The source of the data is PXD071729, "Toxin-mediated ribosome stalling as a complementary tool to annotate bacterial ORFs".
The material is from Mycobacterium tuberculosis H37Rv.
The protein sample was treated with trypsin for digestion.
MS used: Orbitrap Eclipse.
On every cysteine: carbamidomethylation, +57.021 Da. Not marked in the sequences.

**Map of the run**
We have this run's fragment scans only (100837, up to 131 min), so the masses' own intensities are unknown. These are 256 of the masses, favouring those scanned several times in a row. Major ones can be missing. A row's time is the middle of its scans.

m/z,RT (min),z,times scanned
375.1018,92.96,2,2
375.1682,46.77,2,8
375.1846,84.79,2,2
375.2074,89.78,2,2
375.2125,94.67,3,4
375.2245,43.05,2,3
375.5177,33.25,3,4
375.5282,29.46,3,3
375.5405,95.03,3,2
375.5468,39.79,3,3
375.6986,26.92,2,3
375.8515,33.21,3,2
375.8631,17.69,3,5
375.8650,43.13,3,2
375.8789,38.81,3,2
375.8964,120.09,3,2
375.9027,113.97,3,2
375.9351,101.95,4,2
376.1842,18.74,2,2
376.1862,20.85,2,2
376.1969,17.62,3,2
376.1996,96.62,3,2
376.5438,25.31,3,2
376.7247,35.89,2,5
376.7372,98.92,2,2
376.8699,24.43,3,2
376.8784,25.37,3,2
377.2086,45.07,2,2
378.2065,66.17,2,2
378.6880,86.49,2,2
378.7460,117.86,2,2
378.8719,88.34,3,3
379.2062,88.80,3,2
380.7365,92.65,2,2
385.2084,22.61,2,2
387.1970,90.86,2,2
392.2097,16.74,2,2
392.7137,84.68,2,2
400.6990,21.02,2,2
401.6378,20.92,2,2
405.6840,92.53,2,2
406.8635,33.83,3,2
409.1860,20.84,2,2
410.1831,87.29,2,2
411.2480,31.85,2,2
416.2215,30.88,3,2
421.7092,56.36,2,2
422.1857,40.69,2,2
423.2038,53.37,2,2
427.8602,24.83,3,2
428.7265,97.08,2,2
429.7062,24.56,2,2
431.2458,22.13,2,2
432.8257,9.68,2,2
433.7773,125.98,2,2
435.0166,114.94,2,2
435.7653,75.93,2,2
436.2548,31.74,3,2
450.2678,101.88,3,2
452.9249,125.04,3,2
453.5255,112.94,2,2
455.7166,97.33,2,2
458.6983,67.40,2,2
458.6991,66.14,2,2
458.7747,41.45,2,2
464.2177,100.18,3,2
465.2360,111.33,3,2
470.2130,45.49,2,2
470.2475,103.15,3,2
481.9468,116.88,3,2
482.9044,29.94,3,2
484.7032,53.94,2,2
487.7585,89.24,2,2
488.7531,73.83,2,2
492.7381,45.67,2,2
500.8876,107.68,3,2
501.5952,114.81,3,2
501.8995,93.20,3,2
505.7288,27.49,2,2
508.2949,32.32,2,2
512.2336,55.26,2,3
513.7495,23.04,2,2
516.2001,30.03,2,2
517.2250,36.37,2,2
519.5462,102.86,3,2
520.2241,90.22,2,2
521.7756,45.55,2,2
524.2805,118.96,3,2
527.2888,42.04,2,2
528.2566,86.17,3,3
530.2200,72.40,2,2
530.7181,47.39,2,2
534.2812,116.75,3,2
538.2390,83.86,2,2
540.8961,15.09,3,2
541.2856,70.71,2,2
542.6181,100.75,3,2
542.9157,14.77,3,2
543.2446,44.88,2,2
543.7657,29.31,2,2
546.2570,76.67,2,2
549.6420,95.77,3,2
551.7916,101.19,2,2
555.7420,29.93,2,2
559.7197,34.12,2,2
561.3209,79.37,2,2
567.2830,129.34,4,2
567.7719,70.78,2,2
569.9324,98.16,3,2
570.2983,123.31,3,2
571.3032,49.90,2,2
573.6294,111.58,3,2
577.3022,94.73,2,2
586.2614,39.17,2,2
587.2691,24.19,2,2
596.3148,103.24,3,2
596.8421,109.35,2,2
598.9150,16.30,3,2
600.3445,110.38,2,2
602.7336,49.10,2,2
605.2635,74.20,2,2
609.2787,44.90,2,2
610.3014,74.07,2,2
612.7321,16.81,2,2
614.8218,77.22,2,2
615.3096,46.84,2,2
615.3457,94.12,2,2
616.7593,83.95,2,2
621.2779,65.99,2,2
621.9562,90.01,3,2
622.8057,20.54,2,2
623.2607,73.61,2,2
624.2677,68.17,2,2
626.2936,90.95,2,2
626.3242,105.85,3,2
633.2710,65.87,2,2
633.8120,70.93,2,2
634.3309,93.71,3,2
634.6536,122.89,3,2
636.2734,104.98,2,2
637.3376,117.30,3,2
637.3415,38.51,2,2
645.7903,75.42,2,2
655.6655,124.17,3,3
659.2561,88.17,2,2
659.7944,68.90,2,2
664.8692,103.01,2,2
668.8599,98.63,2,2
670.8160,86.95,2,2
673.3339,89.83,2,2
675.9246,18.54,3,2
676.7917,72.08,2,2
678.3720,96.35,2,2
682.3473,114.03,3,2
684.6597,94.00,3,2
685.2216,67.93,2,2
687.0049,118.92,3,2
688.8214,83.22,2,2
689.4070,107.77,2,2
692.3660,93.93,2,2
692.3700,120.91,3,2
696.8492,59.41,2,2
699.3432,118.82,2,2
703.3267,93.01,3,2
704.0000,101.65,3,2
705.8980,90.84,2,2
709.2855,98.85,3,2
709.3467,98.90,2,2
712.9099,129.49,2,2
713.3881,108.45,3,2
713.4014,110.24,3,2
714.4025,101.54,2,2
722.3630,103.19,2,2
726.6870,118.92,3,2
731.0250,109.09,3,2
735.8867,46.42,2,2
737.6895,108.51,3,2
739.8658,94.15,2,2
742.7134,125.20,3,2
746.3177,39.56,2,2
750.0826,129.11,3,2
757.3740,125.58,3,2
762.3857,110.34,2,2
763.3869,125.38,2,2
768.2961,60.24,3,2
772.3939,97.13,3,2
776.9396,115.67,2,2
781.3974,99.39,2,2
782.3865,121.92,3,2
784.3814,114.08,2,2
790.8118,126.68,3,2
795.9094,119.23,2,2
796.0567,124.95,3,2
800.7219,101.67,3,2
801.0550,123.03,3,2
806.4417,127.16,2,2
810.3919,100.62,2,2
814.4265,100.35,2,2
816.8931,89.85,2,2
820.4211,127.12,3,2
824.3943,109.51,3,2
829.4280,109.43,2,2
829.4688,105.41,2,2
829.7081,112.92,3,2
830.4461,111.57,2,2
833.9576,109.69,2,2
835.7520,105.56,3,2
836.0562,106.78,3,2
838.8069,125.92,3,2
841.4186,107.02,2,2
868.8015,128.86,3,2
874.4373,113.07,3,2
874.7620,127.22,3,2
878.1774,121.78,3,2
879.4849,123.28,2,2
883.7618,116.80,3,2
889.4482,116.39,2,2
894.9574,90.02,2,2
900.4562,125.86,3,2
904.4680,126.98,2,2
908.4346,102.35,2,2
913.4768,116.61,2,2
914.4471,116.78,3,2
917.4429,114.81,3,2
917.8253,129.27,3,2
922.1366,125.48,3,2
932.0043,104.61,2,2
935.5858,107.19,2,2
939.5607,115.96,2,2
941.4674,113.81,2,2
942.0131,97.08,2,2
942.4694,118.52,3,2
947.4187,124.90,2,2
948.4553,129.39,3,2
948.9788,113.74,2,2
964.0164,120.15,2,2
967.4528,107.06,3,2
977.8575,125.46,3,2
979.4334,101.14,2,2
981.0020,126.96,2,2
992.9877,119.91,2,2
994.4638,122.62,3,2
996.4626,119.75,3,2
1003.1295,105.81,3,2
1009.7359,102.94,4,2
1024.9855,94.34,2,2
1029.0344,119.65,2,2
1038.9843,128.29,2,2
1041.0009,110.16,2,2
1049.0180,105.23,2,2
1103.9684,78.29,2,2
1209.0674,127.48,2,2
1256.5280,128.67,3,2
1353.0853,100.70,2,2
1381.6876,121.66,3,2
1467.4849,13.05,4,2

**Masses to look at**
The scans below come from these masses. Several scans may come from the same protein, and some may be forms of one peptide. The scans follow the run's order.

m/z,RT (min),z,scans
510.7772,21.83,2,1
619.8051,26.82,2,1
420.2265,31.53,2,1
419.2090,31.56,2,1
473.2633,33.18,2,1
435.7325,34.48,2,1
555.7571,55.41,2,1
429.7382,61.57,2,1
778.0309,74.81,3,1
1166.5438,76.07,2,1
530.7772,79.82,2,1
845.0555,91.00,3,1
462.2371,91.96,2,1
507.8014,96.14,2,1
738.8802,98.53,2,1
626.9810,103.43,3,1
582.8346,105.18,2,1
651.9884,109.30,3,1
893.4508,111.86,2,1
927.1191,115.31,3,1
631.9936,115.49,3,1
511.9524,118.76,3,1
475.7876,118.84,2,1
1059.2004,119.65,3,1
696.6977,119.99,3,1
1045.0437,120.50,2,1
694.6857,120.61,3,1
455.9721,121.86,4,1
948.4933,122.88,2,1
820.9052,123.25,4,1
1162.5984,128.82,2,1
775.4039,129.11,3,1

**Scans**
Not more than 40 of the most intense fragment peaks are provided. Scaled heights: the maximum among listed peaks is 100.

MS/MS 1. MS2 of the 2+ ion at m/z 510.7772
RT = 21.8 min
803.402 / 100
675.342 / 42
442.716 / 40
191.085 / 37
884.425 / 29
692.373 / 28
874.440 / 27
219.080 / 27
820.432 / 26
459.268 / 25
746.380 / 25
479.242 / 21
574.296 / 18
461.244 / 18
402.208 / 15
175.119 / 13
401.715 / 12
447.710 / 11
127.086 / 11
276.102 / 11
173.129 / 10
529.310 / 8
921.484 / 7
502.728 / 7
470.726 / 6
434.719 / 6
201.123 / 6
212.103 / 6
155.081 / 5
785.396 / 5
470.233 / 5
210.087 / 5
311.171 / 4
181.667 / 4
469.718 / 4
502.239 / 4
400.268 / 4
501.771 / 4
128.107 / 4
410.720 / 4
Top candidate: VTQYERPK - 99%
Ion assignments:
173.129  a2
201.123  b2
311.171  b3-H2O
400.268  y3
401.715  y6-H2O^2
402.208  y6-NH3^2
410.720  y6^2
461.244  y7^2
501.771  precursor-H2O^2
529.310  y4
675.342  y5-NH3
692.373  y5
803.402  y6-NH3
820.432  y6
874.440  b7
921.484  y7
Another precursor seems to contribute: M[Oxidation]AGATDNAVR, charge 2, m/z 511.24; its peaks: y1 175.119, b2 219.080, b3 276.102, y4 459.268, y5 574.296, y7 746.380

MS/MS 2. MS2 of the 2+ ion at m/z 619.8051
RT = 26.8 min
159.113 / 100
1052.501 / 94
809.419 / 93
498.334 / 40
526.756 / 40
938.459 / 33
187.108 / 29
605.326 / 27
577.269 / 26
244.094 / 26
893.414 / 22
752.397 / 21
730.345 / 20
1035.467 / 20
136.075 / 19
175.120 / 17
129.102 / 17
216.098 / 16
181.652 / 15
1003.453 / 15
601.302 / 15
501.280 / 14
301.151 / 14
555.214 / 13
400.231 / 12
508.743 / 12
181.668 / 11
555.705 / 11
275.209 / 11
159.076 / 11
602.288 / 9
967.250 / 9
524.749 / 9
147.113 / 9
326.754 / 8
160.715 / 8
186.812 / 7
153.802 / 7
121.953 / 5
Top candidate: SVNEGFSGGEKK - 99%
Ion assignments:
129.102  y1-H2O
147.113  y1
159.113  a2
187.108  b2
216.098  int. NE-CO
244.094  int. NE
275.209  y2
301.151  b3
526.756  y10^2
605.326  y6
752.397  y7
809.419  y8
938.459  y9
1035.467  y10-NH3
1052.501  y10

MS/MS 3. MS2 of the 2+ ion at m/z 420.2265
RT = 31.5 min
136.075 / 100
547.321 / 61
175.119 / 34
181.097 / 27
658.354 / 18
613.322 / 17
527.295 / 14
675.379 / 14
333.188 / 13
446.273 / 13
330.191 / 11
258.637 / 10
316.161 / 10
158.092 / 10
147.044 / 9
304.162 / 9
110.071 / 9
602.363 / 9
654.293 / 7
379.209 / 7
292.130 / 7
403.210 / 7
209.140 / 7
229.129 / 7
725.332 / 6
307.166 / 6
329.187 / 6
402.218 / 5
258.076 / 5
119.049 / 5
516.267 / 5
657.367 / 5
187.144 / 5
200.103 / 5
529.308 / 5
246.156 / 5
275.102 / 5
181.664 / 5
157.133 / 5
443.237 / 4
Top candidate: YQTLSAR isolated at M+1 - 90%
Ion assignments:
136.075  Y immonium
158.092  y1-NH3
175.119  y1
229.129  y2-NH3
246.156  y2
275.102  b2-NH3
292.130  b2
316.161  y3-NH3
329.187  y6-H2O^2
333.188  y3
446.273  y4
529.308  y5-H2O
547.321  y5
657.367  y6-H2O
658.354  y6-NH3
675.379  y6

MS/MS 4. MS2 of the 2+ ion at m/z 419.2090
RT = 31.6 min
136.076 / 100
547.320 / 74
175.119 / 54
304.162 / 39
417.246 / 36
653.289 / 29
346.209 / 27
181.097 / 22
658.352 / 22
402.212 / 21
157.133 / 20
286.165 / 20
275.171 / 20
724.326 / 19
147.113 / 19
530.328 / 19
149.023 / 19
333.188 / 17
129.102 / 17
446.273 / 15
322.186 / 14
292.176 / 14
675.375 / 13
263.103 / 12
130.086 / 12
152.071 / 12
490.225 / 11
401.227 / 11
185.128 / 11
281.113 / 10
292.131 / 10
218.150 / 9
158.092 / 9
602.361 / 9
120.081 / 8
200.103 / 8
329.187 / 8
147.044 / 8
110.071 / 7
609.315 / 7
Top candidate: LAYADER - 95%
Ion assignments:
136.076  Y immonium
157.133  a2
158.092  y1-NH3
175.119  y1
185.128  b2
304.162  y2
490.225  y4
653.289  y5
724.326  y6
Another precursor seems to contribute: YQTLSAR, charge 2, m/z 419.72; its peaks: b2 292.131, y3 333.188, y4 446.273, y5 547.320, y6 675.375

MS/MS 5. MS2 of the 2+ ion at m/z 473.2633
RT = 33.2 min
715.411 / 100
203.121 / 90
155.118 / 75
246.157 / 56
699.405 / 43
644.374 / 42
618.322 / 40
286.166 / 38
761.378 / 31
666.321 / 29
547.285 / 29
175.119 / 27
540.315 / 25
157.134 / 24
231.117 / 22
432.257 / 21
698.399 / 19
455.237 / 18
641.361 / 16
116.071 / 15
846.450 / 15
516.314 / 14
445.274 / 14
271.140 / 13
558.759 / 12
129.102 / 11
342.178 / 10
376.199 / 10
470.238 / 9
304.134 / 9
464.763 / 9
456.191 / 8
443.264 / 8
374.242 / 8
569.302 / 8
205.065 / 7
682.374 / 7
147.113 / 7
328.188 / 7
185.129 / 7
Top candidate: VMAGAAAQVK - 99%
Ion assignments:
129.102  y1-H2O
147.113  y1
203.121  a2
231.117  b2
271.140  int. AAQ
342.178  int. AAAQ
374.242  y3
445.274  y4
516.314  y5
644.374  y7
715.411  y8
846.450  y9
Another precursor seems to contribute: M[Oxidation]GVTPPQAK, charge 2, m/z 472.75; its peaks: b2 205.065, b3 304.134, y4 443.264, y5 540.315, y6 641.361

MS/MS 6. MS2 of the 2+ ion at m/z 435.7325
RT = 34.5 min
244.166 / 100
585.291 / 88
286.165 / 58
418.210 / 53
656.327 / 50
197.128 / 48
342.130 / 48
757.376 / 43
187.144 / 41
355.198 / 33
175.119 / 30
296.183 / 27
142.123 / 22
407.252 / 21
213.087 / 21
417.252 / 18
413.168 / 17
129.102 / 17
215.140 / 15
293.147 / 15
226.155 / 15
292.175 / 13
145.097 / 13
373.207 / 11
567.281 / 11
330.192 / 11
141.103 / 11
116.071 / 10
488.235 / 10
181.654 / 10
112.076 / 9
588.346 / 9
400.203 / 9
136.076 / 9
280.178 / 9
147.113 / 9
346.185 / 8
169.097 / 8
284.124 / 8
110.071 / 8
Top candidate: ITAPDEPK - 99%
Ion assignments:
129.102  y1-H2O
141.103  int. AP-CO
147.113  y1
169.097  int. AP
187.144  a2
197.128  b2-H2O
213.087  int. PD
215.140  b2
226.155  y2-H2O
244.166  y2
284.124  int. APD
293.147  y5^2
342.130  int. PDE
355.198  y3-H2O
373.207  y3
413.168  int. APDE
488.235  y4
567.281  y5-H2O
585.291  y5
656.327  y6
757.376  y7

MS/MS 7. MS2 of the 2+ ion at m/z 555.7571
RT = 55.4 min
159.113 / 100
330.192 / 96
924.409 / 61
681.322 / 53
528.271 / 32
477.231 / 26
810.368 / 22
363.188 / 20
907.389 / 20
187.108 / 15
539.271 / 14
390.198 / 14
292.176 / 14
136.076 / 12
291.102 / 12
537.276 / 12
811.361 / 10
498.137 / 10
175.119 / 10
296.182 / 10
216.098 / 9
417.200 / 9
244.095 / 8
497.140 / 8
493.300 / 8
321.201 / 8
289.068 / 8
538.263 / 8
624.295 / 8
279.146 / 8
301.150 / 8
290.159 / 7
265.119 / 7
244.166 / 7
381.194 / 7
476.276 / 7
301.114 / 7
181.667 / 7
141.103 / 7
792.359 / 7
Against scan 2, the neutral mass is about 128.10 Da lighter. Recurring here: scan 2's b2 and b3. Shifted by that mass: scan 2's y6 to 477.231 (y5 here), y7 to 624.295 (y6 here), y8 to 681.322 (y7 here), y9 to 810.368 (y8 here), y10 to 924.409 (y9 here).
Top candidate: SVNEGFSGGEK - 99%
Ion assignments:
159.113  a2
187.108  b2
216.098  int. NE-CO
244.095  int. NE
301.114  int. NEG
301.150  b3
390.198  y4
477.231  y5
624.295  y6
681.322  y7
792.359  y8-H2O
810.368  y8
907.389  y9-NH3
924.409  y9

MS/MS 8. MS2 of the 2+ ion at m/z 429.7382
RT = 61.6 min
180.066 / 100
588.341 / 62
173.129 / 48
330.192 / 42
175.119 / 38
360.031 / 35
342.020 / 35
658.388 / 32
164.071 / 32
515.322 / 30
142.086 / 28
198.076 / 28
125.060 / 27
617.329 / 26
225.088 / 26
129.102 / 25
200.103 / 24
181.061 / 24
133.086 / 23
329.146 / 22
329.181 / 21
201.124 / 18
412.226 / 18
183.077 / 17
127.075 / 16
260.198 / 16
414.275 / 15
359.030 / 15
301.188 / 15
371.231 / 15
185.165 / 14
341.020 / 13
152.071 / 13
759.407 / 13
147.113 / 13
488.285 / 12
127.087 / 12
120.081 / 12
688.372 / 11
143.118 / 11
Top candidate: VAELAAER - 90%
Ion assignments:
143.118  a2
175.119  y1
688.372  y6
759.407  y7

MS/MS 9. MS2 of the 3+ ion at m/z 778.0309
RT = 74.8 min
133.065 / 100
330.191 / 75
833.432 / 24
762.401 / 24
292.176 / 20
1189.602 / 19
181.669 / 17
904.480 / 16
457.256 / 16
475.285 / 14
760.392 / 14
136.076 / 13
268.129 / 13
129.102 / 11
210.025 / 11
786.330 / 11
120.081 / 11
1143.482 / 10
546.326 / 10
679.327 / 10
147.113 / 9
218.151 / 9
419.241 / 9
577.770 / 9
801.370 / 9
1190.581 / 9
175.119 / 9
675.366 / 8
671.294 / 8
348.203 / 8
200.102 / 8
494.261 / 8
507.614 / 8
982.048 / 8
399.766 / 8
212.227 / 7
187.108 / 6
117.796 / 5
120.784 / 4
Top candidate: AAGADADVDVEEPSTAASEATGVAK - 99%
Ion assignments:
129.102  y1-H2O
147.113  y1
200.102  b3
218.151  y2
475.285  y5
494.261  y11-H2O^2
546.326  y6
671.294  b8
675.366  y7
762.401  y8
786.330  b9
833.432  y9
904.480  y10
1143.482  b12
1189.602  y13

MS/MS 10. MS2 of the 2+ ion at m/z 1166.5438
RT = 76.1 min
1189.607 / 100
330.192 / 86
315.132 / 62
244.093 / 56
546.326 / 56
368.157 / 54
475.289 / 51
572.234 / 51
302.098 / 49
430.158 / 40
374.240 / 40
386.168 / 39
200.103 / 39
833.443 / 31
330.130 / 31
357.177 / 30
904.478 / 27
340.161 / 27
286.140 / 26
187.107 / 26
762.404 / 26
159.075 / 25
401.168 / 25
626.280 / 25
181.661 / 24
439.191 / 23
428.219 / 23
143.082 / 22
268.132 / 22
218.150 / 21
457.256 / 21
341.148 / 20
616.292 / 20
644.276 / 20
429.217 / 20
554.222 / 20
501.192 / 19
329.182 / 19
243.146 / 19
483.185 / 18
Same neutral mass as scan 9, in a different charge state. The peaks in common include scan 9's b3, y2, y5, y6, y8, y9, y10 and y13.
Top candidate: AAGADADVDVEEPSTAASEATGVAK - 99%
Ion assignments:
143.082  b2
159.075  int. AS
200.103  b3
218.150  y2
244.093  int. GAD
286.140  int. ADV
302.098  int. DAD
315.132  int. AGAD
329.182  int. ATGV
330.130  int. DVD
357.177  int. PSTA
368.157  b5-H2O
374.240  y4
386.168  b5
401.168  int. DADV
439.191  b6-H2O
475.289  y5
546.326  y6
554.222  b7-H2O
572.234  b7
762.404  y8
833.443  y9
904.478  y10
1189.607  y13

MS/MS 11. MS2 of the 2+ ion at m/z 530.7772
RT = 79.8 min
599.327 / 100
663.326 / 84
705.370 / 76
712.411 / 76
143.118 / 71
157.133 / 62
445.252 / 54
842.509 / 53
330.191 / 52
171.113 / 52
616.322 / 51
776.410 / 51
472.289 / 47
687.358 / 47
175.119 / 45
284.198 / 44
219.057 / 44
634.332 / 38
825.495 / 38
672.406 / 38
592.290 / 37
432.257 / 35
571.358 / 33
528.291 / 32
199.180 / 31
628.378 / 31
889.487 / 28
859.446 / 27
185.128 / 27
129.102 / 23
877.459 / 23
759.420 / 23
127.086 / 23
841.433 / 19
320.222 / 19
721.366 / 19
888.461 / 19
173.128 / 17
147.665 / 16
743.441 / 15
Top candidate: ATEMGPLVSR - 90%
Ion assignments:
175.119  y1
571.358  y5
628.378  y6
759.420  y7
888.461  y8
Another precursor seems to contribute: AVILAM[Oxidation]GAAAR, charge 2, m/z 530.30; its peaks: b2 171.113, b3 284.198, y5 445.252, y6 592.290, y7 663.326, y8 776.410

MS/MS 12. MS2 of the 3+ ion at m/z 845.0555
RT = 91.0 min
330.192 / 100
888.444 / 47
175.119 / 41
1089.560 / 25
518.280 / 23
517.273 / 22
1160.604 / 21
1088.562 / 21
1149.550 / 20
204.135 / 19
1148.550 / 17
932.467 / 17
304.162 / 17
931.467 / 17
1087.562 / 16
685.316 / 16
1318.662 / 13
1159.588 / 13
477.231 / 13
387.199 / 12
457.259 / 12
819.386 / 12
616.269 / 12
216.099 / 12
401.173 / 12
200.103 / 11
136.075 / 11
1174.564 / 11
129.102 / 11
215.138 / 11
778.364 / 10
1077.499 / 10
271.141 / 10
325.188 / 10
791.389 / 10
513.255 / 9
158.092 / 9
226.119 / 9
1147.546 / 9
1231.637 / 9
Top candidate: NAQSQANADGIIDTDMPGSGLSADGK - 60%
Ion assignments:
129.102  y1-H2O
158.092  a2
204.135  y2
477.231  y5
791.389  y9
888.444  y10

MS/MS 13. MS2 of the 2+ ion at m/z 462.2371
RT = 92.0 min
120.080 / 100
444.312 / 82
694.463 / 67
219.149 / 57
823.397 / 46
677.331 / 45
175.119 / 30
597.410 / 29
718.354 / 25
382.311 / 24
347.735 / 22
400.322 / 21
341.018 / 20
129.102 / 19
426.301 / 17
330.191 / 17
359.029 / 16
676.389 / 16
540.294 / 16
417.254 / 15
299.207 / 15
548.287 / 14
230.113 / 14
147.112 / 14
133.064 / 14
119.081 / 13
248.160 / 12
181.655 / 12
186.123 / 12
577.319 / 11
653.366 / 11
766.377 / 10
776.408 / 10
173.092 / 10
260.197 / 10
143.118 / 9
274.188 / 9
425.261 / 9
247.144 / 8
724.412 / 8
Top candidate: FVEEMIR - 99%
Ion assignments:
120.080  F immonium
175.119  y1
219.149  a2
247.144  b2
548.287  y4
677.331  y5
776.408  y6

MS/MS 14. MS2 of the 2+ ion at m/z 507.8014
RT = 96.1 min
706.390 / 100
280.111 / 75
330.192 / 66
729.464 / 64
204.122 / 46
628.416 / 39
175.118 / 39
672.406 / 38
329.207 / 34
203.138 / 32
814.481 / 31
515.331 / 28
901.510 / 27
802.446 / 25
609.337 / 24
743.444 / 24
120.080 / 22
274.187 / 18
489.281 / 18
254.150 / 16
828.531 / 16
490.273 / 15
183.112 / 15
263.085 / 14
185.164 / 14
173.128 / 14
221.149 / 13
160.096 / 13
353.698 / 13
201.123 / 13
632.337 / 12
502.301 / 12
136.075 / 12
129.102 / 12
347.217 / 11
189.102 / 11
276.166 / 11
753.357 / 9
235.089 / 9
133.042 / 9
Top candidate: LSAAGLVEVR - 99%
Ion assignments:
173.128  a2
175.118  y1
183.112  b2-H2O
201.123  b2
254.150  b3-H2O
274.187  y2
502.301  y4
672.406  y6
743.444  y7
814.481  y8
901.510  y9

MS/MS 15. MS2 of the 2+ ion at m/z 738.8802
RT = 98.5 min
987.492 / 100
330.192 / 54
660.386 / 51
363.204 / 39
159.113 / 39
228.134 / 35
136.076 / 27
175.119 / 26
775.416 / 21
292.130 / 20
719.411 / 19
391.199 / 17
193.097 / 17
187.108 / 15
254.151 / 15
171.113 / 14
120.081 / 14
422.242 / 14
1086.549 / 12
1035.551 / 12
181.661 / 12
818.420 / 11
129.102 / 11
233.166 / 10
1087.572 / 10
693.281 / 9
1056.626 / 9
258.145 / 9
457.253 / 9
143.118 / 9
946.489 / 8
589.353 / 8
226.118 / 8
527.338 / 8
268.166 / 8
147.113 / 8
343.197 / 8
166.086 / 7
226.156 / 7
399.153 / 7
Top candidate: VAGYVPDDAPVAFR - 99%
Ion assignments:
120.081  F immonium
136.076  Y immonium
143.118  a2
171.113  b2
175.119  y1
228.134  b3
268.166  int. APV
292.130  int. AGY
363.204  a4
391.199  b4
399.153  int. PDDA
589.353  y5
660.386  y6
775.416  y7
987.492  y9
1086.549  y10
Another precursor seems to contribute: SVVGVTTNPSIFQK, charge 2, m/z 738.91; its peaks: y1 147.113, b2 187.108, b4 343.197, y3 422.242, y6 719.411, y9 1035.551

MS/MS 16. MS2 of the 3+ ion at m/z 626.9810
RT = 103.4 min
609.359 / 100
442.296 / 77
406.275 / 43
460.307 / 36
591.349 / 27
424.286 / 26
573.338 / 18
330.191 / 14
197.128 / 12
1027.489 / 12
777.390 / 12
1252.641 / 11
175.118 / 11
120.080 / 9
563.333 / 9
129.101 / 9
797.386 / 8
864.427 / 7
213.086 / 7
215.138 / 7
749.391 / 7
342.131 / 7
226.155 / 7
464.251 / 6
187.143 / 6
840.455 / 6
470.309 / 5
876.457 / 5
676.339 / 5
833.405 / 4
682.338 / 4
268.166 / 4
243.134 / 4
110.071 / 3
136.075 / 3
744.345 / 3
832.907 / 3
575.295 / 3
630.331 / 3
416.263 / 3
Against scan 6, this peptide measures about 1008.47 Da heavier. Recurring here: that scan's b2. Moved by the same mass, divided by the ion's charge: scan 6's y2 to 1252.641 (y11 here), y5^2 to 797.386 (y14^2 here).
Top candidate: ITAPDEPKYDADFAAVR - 99%
Ion assignments:
120.080  F immonium
136.075  Y immonium
175.118  y1
187.143  a2
197.128  b2-H2O
215.138  b2
268.166  b3-H2O
342.131  int. PDE
416.263  y4
563.333  y5
682.338  y12-H2O^2
749.391  y7
797.386  y14^2
832.907  y15^2
833.405  y15^2 M+1
864.427  y8
1027.489  y9
1252.641  y11

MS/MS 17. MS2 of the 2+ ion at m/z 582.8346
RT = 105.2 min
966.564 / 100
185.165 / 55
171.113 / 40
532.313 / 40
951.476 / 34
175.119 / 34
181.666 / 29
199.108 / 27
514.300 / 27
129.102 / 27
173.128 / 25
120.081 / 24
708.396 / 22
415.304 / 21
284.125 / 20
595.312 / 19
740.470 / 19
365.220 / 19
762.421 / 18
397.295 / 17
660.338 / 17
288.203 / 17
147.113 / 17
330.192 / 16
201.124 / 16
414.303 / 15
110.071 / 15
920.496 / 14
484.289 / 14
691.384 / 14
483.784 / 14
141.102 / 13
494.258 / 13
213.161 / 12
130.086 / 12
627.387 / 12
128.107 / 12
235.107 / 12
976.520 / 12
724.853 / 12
Top candidate: TPPELLPELR - 99%
Ion assignments:
171.113  a2
175.119  y1
199.108  b2
288.203  y2
483.784  y8^2
484.289  y8^2 M+1
514.300  y4
532.313  y9^2
627.387  y5
740.470  y6
966.564  y8

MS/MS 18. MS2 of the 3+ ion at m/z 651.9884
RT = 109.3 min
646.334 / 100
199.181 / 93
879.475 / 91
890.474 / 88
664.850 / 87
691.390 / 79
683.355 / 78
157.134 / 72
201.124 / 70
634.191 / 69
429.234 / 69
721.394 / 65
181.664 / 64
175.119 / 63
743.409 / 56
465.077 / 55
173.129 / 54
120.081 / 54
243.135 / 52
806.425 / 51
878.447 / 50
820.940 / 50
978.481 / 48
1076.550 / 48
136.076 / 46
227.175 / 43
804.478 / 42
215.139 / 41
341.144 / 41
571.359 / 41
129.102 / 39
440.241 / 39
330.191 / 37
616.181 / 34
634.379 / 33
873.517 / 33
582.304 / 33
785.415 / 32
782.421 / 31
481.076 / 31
Top candidate: SLVVSSEEDEPVTMYLR - 90%
Ion assignments:
136.076  Y immonium
173.129  a2
175.119  y1
201.124  b2
440.241  y7^2
582.304  y4
683.355  y5
782.421  y6
879.475  y7

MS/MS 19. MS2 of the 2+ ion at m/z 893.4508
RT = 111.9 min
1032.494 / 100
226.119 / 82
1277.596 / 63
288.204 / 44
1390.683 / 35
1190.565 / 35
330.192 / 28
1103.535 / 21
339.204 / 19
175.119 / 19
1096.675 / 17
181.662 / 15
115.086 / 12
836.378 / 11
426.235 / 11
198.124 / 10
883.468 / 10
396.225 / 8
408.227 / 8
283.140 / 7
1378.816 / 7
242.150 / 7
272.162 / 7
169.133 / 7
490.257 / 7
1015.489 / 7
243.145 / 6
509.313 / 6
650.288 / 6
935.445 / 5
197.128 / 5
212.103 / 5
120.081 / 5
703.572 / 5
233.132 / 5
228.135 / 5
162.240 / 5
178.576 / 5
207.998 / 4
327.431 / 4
Top candidate: GLPQLSSAPVWCSDIR - 99%
Ion assignments:
169.133  int. PV-CO
175.119  y1
197.128  int. PV
198.124  int. PQ-CO
226.119  int. PQ
242.150  int. QL
288.204  y2
339.204  int. LPQ
396.225  b4
426.235  int. PQLS
490.257  y4
509.313  b5
650.288  y5
836.378  y6
935.445  y7
1032.494  y8
1103.535  y9
1190.565  y10
1277.596  y11
1390.683  y12

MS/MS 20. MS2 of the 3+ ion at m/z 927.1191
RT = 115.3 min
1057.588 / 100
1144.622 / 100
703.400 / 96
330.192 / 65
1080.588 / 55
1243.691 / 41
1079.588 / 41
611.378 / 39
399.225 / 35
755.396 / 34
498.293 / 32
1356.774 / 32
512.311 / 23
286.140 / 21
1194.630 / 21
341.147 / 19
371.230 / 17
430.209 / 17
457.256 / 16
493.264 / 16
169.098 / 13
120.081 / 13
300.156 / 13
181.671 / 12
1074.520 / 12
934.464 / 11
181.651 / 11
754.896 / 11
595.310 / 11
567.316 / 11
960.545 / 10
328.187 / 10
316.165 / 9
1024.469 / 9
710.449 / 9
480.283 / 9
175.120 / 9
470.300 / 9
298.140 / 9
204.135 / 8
Top candidate: not identified

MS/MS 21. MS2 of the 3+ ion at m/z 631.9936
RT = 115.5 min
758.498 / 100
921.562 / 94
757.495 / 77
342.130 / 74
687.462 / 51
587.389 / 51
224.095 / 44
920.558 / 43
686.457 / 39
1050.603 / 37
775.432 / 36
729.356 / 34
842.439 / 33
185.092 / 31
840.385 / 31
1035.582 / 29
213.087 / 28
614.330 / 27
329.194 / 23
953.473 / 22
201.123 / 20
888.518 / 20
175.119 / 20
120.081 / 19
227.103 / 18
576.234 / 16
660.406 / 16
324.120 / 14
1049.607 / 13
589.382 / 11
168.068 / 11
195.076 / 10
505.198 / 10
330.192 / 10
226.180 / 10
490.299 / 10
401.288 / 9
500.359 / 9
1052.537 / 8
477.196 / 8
Top candidate: TVHETSAGGLVIDGIDGPR - 90%
Ion assignments:
175.119  y1
201.123  b2
329.194  y3
614.330  y6
729.356  y7
840.385  b9
842.439  y8
953.473  b10
1052.537  b11

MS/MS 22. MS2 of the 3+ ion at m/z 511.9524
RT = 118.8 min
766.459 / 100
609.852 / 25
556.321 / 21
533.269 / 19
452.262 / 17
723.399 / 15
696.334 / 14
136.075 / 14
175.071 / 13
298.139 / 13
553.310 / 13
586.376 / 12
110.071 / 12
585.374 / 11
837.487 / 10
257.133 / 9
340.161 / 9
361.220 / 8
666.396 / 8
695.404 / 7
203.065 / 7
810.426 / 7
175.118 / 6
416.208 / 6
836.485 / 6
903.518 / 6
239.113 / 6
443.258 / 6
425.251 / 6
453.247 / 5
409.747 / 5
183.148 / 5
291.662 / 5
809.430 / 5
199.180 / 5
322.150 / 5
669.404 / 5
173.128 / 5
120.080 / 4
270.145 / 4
Top candidate: DSLLTTHPLPNIGR - 99%
Ion assignments:
110.071  H immonium
175.071  a2
175.118  y1
203.065  b2
239.113  int. TH
298.139  b3-H2O
322.150  int. TTH-H2O
340.161  int. TTH
452.262  y8^2
453.247  int. LTTH
553.310  y10^2
556.321  y5
609.852  y11^2
666.396  y12^2
669.404  y6
766.459  y7
903.518  y8

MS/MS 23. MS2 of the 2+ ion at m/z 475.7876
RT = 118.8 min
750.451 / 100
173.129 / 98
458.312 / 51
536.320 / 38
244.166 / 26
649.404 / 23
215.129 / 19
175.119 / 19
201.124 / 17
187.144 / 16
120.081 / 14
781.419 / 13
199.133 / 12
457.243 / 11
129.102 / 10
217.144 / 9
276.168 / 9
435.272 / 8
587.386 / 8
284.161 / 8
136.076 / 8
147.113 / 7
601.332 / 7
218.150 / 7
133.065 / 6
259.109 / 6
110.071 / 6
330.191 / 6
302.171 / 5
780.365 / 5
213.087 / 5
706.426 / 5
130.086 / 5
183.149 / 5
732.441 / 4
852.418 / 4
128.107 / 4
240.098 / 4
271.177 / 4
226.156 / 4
Top candidate: SITLTFIR - 99%
Ion assignments:
120.081  F immonium
173.129  a2
175.119  y1
201.124  b2
271.177  y2-NH3
284.161  b3-H2O
302.171  b3
435.272  y3
536.320  y4
649.404  y5
732.441  y6-H2O
750.451  y6

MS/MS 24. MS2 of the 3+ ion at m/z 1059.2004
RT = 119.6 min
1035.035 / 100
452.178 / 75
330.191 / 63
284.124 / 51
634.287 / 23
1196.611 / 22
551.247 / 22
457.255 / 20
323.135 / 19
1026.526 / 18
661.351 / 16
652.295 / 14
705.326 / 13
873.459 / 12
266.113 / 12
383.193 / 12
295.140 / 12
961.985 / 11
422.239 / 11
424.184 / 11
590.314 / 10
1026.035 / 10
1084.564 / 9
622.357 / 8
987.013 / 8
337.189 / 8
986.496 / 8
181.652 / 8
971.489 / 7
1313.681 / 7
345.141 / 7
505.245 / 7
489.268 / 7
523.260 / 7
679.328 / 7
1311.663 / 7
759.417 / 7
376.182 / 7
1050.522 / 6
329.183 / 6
Top candidate: [Gln->pyro-Glu]-QGPGEVTAGDIVPPAGVTVHNPGMHIATLNDK - 90%
Ion assignments:
266.113  b3
284.124  int. PGE
295.140  a4
323.135  b4
329.183  int. TLN
345.141  int. TAGD
376.182  y3
383.193  int. PGEV
422.239  int. PPAGV
424.184  a5
452.178  b5
489.268  y4
551.247  b6
590.314  y5
634.287  b7-H2O
652.295  b7
661.351  y6
705.326  b8-H2O
986.496  y19^2
1026.035  y20-H2O^2
1026.526  y20-NH3^2
1035.035  y20^2
1084.564  y21^2
1196.611  y11

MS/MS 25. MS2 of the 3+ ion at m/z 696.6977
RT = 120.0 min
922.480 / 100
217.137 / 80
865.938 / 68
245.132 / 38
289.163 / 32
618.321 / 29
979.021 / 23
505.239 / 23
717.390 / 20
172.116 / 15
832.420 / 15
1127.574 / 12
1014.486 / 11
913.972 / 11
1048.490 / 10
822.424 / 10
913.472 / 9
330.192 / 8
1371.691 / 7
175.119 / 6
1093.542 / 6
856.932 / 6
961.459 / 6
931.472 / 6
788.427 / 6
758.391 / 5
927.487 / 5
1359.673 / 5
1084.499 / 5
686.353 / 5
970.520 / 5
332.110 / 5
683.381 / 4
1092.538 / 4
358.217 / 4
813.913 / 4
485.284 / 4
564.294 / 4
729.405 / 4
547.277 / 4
Top candidate: MLISQRPTLSEDVLTDNR - 99%
Ion assignments:
175.119  y1
217.137  a2
245.132  b2
289.163  y2
332.110  int. SED
358.217  b3
485.284  int. ISQR
505.239  y4
618.321  y5
686.353  b12^2
717.390  y6
729.405  b6
758.391  y13^2
813.913  y14-NH3^2
822.424  y14^2
832.420  y7
856.932  y15-H2O^2
865.938  y15^2
913.472  y16-H2O^2
913.972  y16-NH3^2
922.480  y16^2
961.459  y8
970.520  y17-NH3^2
979.021  y17^2
1048.490  y9
1359.673  y12
1371.691  b12

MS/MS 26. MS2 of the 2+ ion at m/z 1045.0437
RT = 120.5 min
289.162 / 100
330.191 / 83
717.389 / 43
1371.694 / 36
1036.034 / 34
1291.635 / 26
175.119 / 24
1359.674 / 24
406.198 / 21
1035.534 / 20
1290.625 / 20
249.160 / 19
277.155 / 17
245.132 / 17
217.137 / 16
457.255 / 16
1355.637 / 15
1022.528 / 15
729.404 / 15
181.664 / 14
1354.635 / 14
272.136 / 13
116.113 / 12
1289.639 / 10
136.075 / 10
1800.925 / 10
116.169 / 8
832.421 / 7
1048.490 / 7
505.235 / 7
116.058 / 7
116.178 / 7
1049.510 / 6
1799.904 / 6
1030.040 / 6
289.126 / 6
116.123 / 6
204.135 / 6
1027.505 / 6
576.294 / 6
Top candidate: MLISQRPTLSEDVLTDNR isolated at M+1 - 90%
Ion assignments:
175.119  y1
217.137  a2
245.132  b2
272.136  y2-NH3
289.162  y2
505.235  y4
717.389  y6
729.404  b6
832.421  y7
1035.534  precursor-H2O^2
1036.034  precursor-NH3^2
1048.490  y9
1359.674  y12
1371.694  b12
1799.904  b16

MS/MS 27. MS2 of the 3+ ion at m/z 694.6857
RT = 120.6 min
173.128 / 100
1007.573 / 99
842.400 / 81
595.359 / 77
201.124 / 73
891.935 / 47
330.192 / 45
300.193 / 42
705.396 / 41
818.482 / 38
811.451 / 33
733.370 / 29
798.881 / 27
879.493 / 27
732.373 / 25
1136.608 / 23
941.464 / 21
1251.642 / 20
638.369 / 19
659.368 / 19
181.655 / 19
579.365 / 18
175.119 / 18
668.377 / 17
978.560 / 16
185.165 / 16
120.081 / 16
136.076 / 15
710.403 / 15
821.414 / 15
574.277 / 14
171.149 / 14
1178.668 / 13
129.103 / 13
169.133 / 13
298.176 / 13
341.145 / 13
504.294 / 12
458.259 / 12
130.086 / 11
Relative to scan 18, the neutral mass is about 128.09 Da heavier. Shared peaks include scan 18's b2. Shifted by that mass, divided by the ion's charge: that scan's y4 to 710.403 (y5 here), y5 to 811.451 (y6 here), y7 to 1007.573 (y8 here), y7^2 to 504.294 (y8^2 here).
Top candidate: SLVVSSEEDEPVTMYLRK - 99%
Ion assignments:
129.103  y1-H2O
130.086  y1-NH3
136.076  Y immonium
173.128  a2
201.124  b2
298.176  int. PVT
300.193  b3
504.294  y8^2
579.365  y4
710.403  y5
798.881  y13^2
811.451  y6
842.400  y14^2
891.935  y15^2
941.464  y16^2
1007.573  y8
1136.608  y9
1251.642  y10

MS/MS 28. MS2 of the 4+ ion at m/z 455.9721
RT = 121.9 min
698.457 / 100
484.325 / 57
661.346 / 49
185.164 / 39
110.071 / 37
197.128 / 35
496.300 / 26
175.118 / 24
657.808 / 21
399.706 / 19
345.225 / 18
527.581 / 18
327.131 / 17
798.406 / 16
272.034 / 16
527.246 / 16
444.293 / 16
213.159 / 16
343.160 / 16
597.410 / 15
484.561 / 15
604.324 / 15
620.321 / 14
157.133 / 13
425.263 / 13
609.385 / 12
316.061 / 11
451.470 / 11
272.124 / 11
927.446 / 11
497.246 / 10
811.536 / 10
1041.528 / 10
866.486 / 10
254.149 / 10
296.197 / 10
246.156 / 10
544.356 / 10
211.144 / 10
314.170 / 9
Top candidate: QLGAHCNIEHGCVVAR - 99%
Ion assignments:
110.071  H immonium
175.118  y1
246.156  y2
345.225  y3
399.706  y7^2
444.293  y4
451.470  precursor-H2O^4
484.561  y12^3
527.246  y14^3
527.581  y14^3 M+1
604.324  y5
657.808  y11^2
661.346  y6
798.406  y7
927.446  y8
Another precursor seems to contribute: KPTDSETLAHIR, charge 3, m/z 456.58; its peaks: y3 425.263, y4 496.300, y5 609.385, y9 1041.528

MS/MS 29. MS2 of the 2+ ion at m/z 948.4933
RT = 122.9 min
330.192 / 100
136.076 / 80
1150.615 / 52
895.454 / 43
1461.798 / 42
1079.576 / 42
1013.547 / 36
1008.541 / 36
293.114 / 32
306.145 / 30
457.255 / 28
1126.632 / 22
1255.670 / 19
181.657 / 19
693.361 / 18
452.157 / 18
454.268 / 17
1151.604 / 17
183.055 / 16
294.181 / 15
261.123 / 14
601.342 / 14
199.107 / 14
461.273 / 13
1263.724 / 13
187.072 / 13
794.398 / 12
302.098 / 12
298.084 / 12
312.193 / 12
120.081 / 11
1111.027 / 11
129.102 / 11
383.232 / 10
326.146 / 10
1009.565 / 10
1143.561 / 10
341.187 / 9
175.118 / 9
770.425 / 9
Top candidate: AAYEPTLAALTTTMTAAAK - 99%
Ion assignments:
129.102  y1-H2O
136.076  Y immonium
199.107  int. PT
293.114  int. YE
294.181  int. PTL-H2O
306.145  b3
312.193  int. PTL
383.232  int. PTLA
454.268  int. PTLAA
461.273  y5
693.361  y7
895.454  y9
1008.541  y10
1079.576  y11
1150.615  y12
1461.798  y15

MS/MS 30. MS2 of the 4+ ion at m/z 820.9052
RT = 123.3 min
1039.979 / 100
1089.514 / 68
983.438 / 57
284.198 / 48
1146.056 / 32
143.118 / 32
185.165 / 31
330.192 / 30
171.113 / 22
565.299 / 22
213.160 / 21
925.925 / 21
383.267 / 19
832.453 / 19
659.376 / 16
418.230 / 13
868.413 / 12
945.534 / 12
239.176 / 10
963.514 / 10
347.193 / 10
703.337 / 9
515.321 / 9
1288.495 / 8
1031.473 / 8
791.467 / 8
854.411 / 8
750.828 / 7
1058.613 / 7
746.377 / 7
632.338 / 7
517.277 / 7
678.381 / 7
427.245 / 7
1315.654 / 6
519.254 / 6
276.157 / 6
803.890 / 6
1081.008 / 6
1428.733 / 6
Top candidate: STTQLINPATEEVLASVDHTDANAVDDAVQR - 60%
Ion assignments:
703.337  y6
Another precursor seems to contribute: AVIVIDDEDRENEGDLIFAAEK, charge 3, m/z 821.08; its peaks: b2 171.113, y2 276.157, b3 284.198, y3 347.193, b4 383.267, y4 418.230, y5 565.299, y6 678.381, y7 791.467, y9 963.514

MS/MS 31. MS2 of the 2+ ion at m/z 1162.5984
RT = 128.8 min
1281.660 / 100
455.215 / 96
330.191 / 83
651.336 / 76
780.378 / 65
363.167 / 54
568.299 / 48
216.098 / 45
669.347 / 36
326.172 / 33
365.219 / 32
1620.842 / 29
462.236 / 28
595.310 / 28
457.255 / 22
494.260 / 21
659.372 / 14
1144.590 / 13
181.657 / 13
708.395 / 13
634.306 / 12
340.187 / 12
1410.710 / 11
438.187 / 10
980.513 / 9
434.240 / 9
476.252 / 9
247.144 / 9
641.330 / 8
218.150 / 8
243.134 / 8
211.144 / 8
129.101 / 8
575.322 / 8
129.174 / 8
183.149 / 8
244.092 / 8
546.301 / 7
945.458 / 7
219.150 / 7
Top candidate: SQFVIEPLEPGFGYTLGNSLR - 99%
Ion assignments:
216.098  b2
340.187  int. IEP
363.167  b3
434.240  a4
462.236  b4
494.260  int. PLEPG
546.301  y5
575.322  b5
641.330  y12^2
980.513  y9
1281.660  y12
1410.710  y13
1620.842  y15

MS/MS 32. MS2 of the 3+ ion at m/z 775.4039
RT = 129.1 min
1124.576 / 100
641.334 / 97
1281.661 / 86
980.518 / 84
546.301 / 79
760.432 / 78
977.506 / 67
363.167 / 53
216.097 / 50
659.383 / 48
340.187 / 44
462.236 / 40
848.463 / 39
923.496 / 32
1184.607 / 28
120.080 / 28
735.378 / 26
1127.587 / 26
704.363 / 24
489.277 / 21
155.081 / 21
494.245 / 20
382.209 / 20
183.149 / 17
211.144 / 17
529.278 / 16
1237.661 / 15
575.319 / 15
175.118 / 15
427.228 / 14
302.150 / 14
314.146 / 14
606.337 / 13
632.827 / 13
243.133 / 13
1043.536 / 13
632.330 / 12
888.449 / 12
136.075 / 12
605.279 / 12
Same neutral mass as scan 31, at another charge and at about the same time. The peaks in common include that scan's b2, b3, b4, b5, y5, y9, y12 and y12^2.
Top candidate: SQFVIEPLEPGFGYTLGNSLR - 99%
Ion assignments:
120.080  F immonium
136.075  Y immonium
155.081  int. PG
175.118  y1
183.149  int. PL-CO
211.144  int. PL
216.097  b2
243.133  int. IE
302.150  int. PGF
340.187  int. IEP
363.167  b3
462.236  b4
489.277  y4
529.278  y5-NH3
546.301  y5
575.319  b5
632.330  y12-H2O^2
632.827  y12-H2O^2 M+1
641.334  y12^2
659.383  y6
704.363  b6
760.432  y7
923.496  y8
980.518  y9
1043.536  b9
1127.587  y10
1184.607  y11
1281.661  y12
Another precursor seems to contribute: AGANLFELENFVAR, charge 2, m/z 775.90; its peaks: b4 314.146, b5 427.228, y5 606.337, y6 735.378, y7 848.463, y8 977.506, y9 1124.576, y10 1237.661

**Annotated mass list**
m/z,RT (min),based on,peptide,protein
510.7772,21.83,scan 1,VTQYERPK,murA
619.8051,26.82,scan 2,SVNEGFSGGEKK,Probable conserved ATP-binding protein ABC transporter (O53154)
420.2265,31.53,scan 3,YQTLSAR isolated at M+1,vapC13
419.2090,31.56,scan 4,LAYADER,mutT4
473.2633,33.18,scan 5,VMAGAAAQVK,aldC
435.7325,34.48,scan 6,ITAPDEPK,murA
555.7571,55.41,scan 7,SVNEGFSGGEK,Probable conserved ATP-binding protein ABC transporter (O53154)
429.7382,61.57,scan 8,VAELAAER,mce2R
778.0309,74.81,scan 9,AAGADADVDVEEPSTAASEATGVAK,secE
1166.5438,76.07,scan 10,AAGADADVDVEEPSTAASEATGVAK,secE
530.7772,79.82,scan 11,ATEMGPLVSR,aldC
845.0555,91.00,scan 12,NAQSQANADGIIDTDMPGSGLSADGK (uncertain),"lpqD, if the peptide is right"
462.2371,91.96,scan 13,FVEEMIR,murA
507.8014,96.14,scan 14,LSAAGLVEVR,mce2R
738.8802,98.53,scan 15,VAGYVPDDAPVAFR,aldC
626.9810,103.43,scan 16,ITAPDEPKYDADFAAVR,murA
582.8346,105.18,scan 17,TPPELLPELR,nlhH
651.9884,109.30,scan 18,SLVVSSEEDEPVTMYLR,rpoA
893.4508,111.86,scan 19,GLPQLSSAPVWCSDIR,murA
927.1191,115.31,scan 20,unknown,-
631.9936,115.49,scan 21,TVHETSAGGLVIDGIDGPR,mutT4
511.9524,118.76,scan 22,DSLLTTHPLPNIGR,lpqD
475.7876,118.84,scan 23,SITLTFIR,lpqD
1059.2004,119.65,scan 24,[Gln->pyro-Glu]-QGPGEVTAGDIVPPAGVTVHNPGMHIATLNDK,rpoA
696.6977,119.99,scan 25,MLISQRPTLSEDVLTDNR,rpoA
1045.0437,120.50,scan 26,MLISQRPTLSEDVLTDNR isolated at M+1,rpoA
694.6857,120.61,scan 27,SLVVSSEEDEPVTMYLRK,rpoA
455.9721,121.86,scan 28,QLGAHCNIEHGCVVAR,murA
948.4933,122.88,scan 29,AAYEPTLAALTTTMTAAAK,mce2R
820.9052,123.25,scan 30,STTQLINPATEEVLASVDHTDANAVDDAVQR (uncertain),"aldC, if the peptide is right"
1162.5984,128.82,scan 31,SQFVIEPLEPGFGYTLGNSLR,rpoA
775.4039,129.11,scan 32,SQFVIEPLEPGFGYTLGNSLR,rpoA

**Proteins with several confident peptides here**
- Scans 1, 6, 13, 16, 19 and 28: 6 peptides of UDP-N-acetylglucosamine 1-carboxyvinyltransferase (murA, P9WJM1). These scans cover residues 74-90, 133-148, 283-290, 334-340 and 356-371 of its 418 residues.
- Scans 2 and 7: 2 peptides of Probable conserved ATP-binding protein ABC transporter (Rv1463, O53154). These scans cover residues 146-157 of its 266 residues.
- Scans 4 and 21: 2 peptides of Putative mutator protein MutT4 (mutT4, P9WIX7). These scans cover residues 61-79 and 185-191 of its 248 residues.
- Scans 5, 11 and 15: 3 peptides of Putative succinate-semialdehyde dehydrogenase [NADP(+)] 2 (aldC, O33340). These scans cover residues 215-224, 299-308 and 314-327 of its 455 residues. Scan 30 may belong here too.
- Scans 8, 14 and 29: 3 peptides of HTH-type transcriptional regulator Mce2R (mce2R, P9WMG5). These scans cover residues 58-67, 115-122 and 176-194 of its 240 residues.
- Scans 18, 24, 25, 26, 27, 31 and 32: 5 peptides of DNA-directed RNA polymerase subunit alpha (rpoA, P9WGZ1). These scans cover residues 1-39 and 82-131 of its 347 residues.
- Scans 22 and 23: 2 peptides of Probable conserved lipoprotein LpqD (lpqD, O50416). These scans cover residues 34-41 and 200-213 of its 236 residues. Scan 12 may belong here too.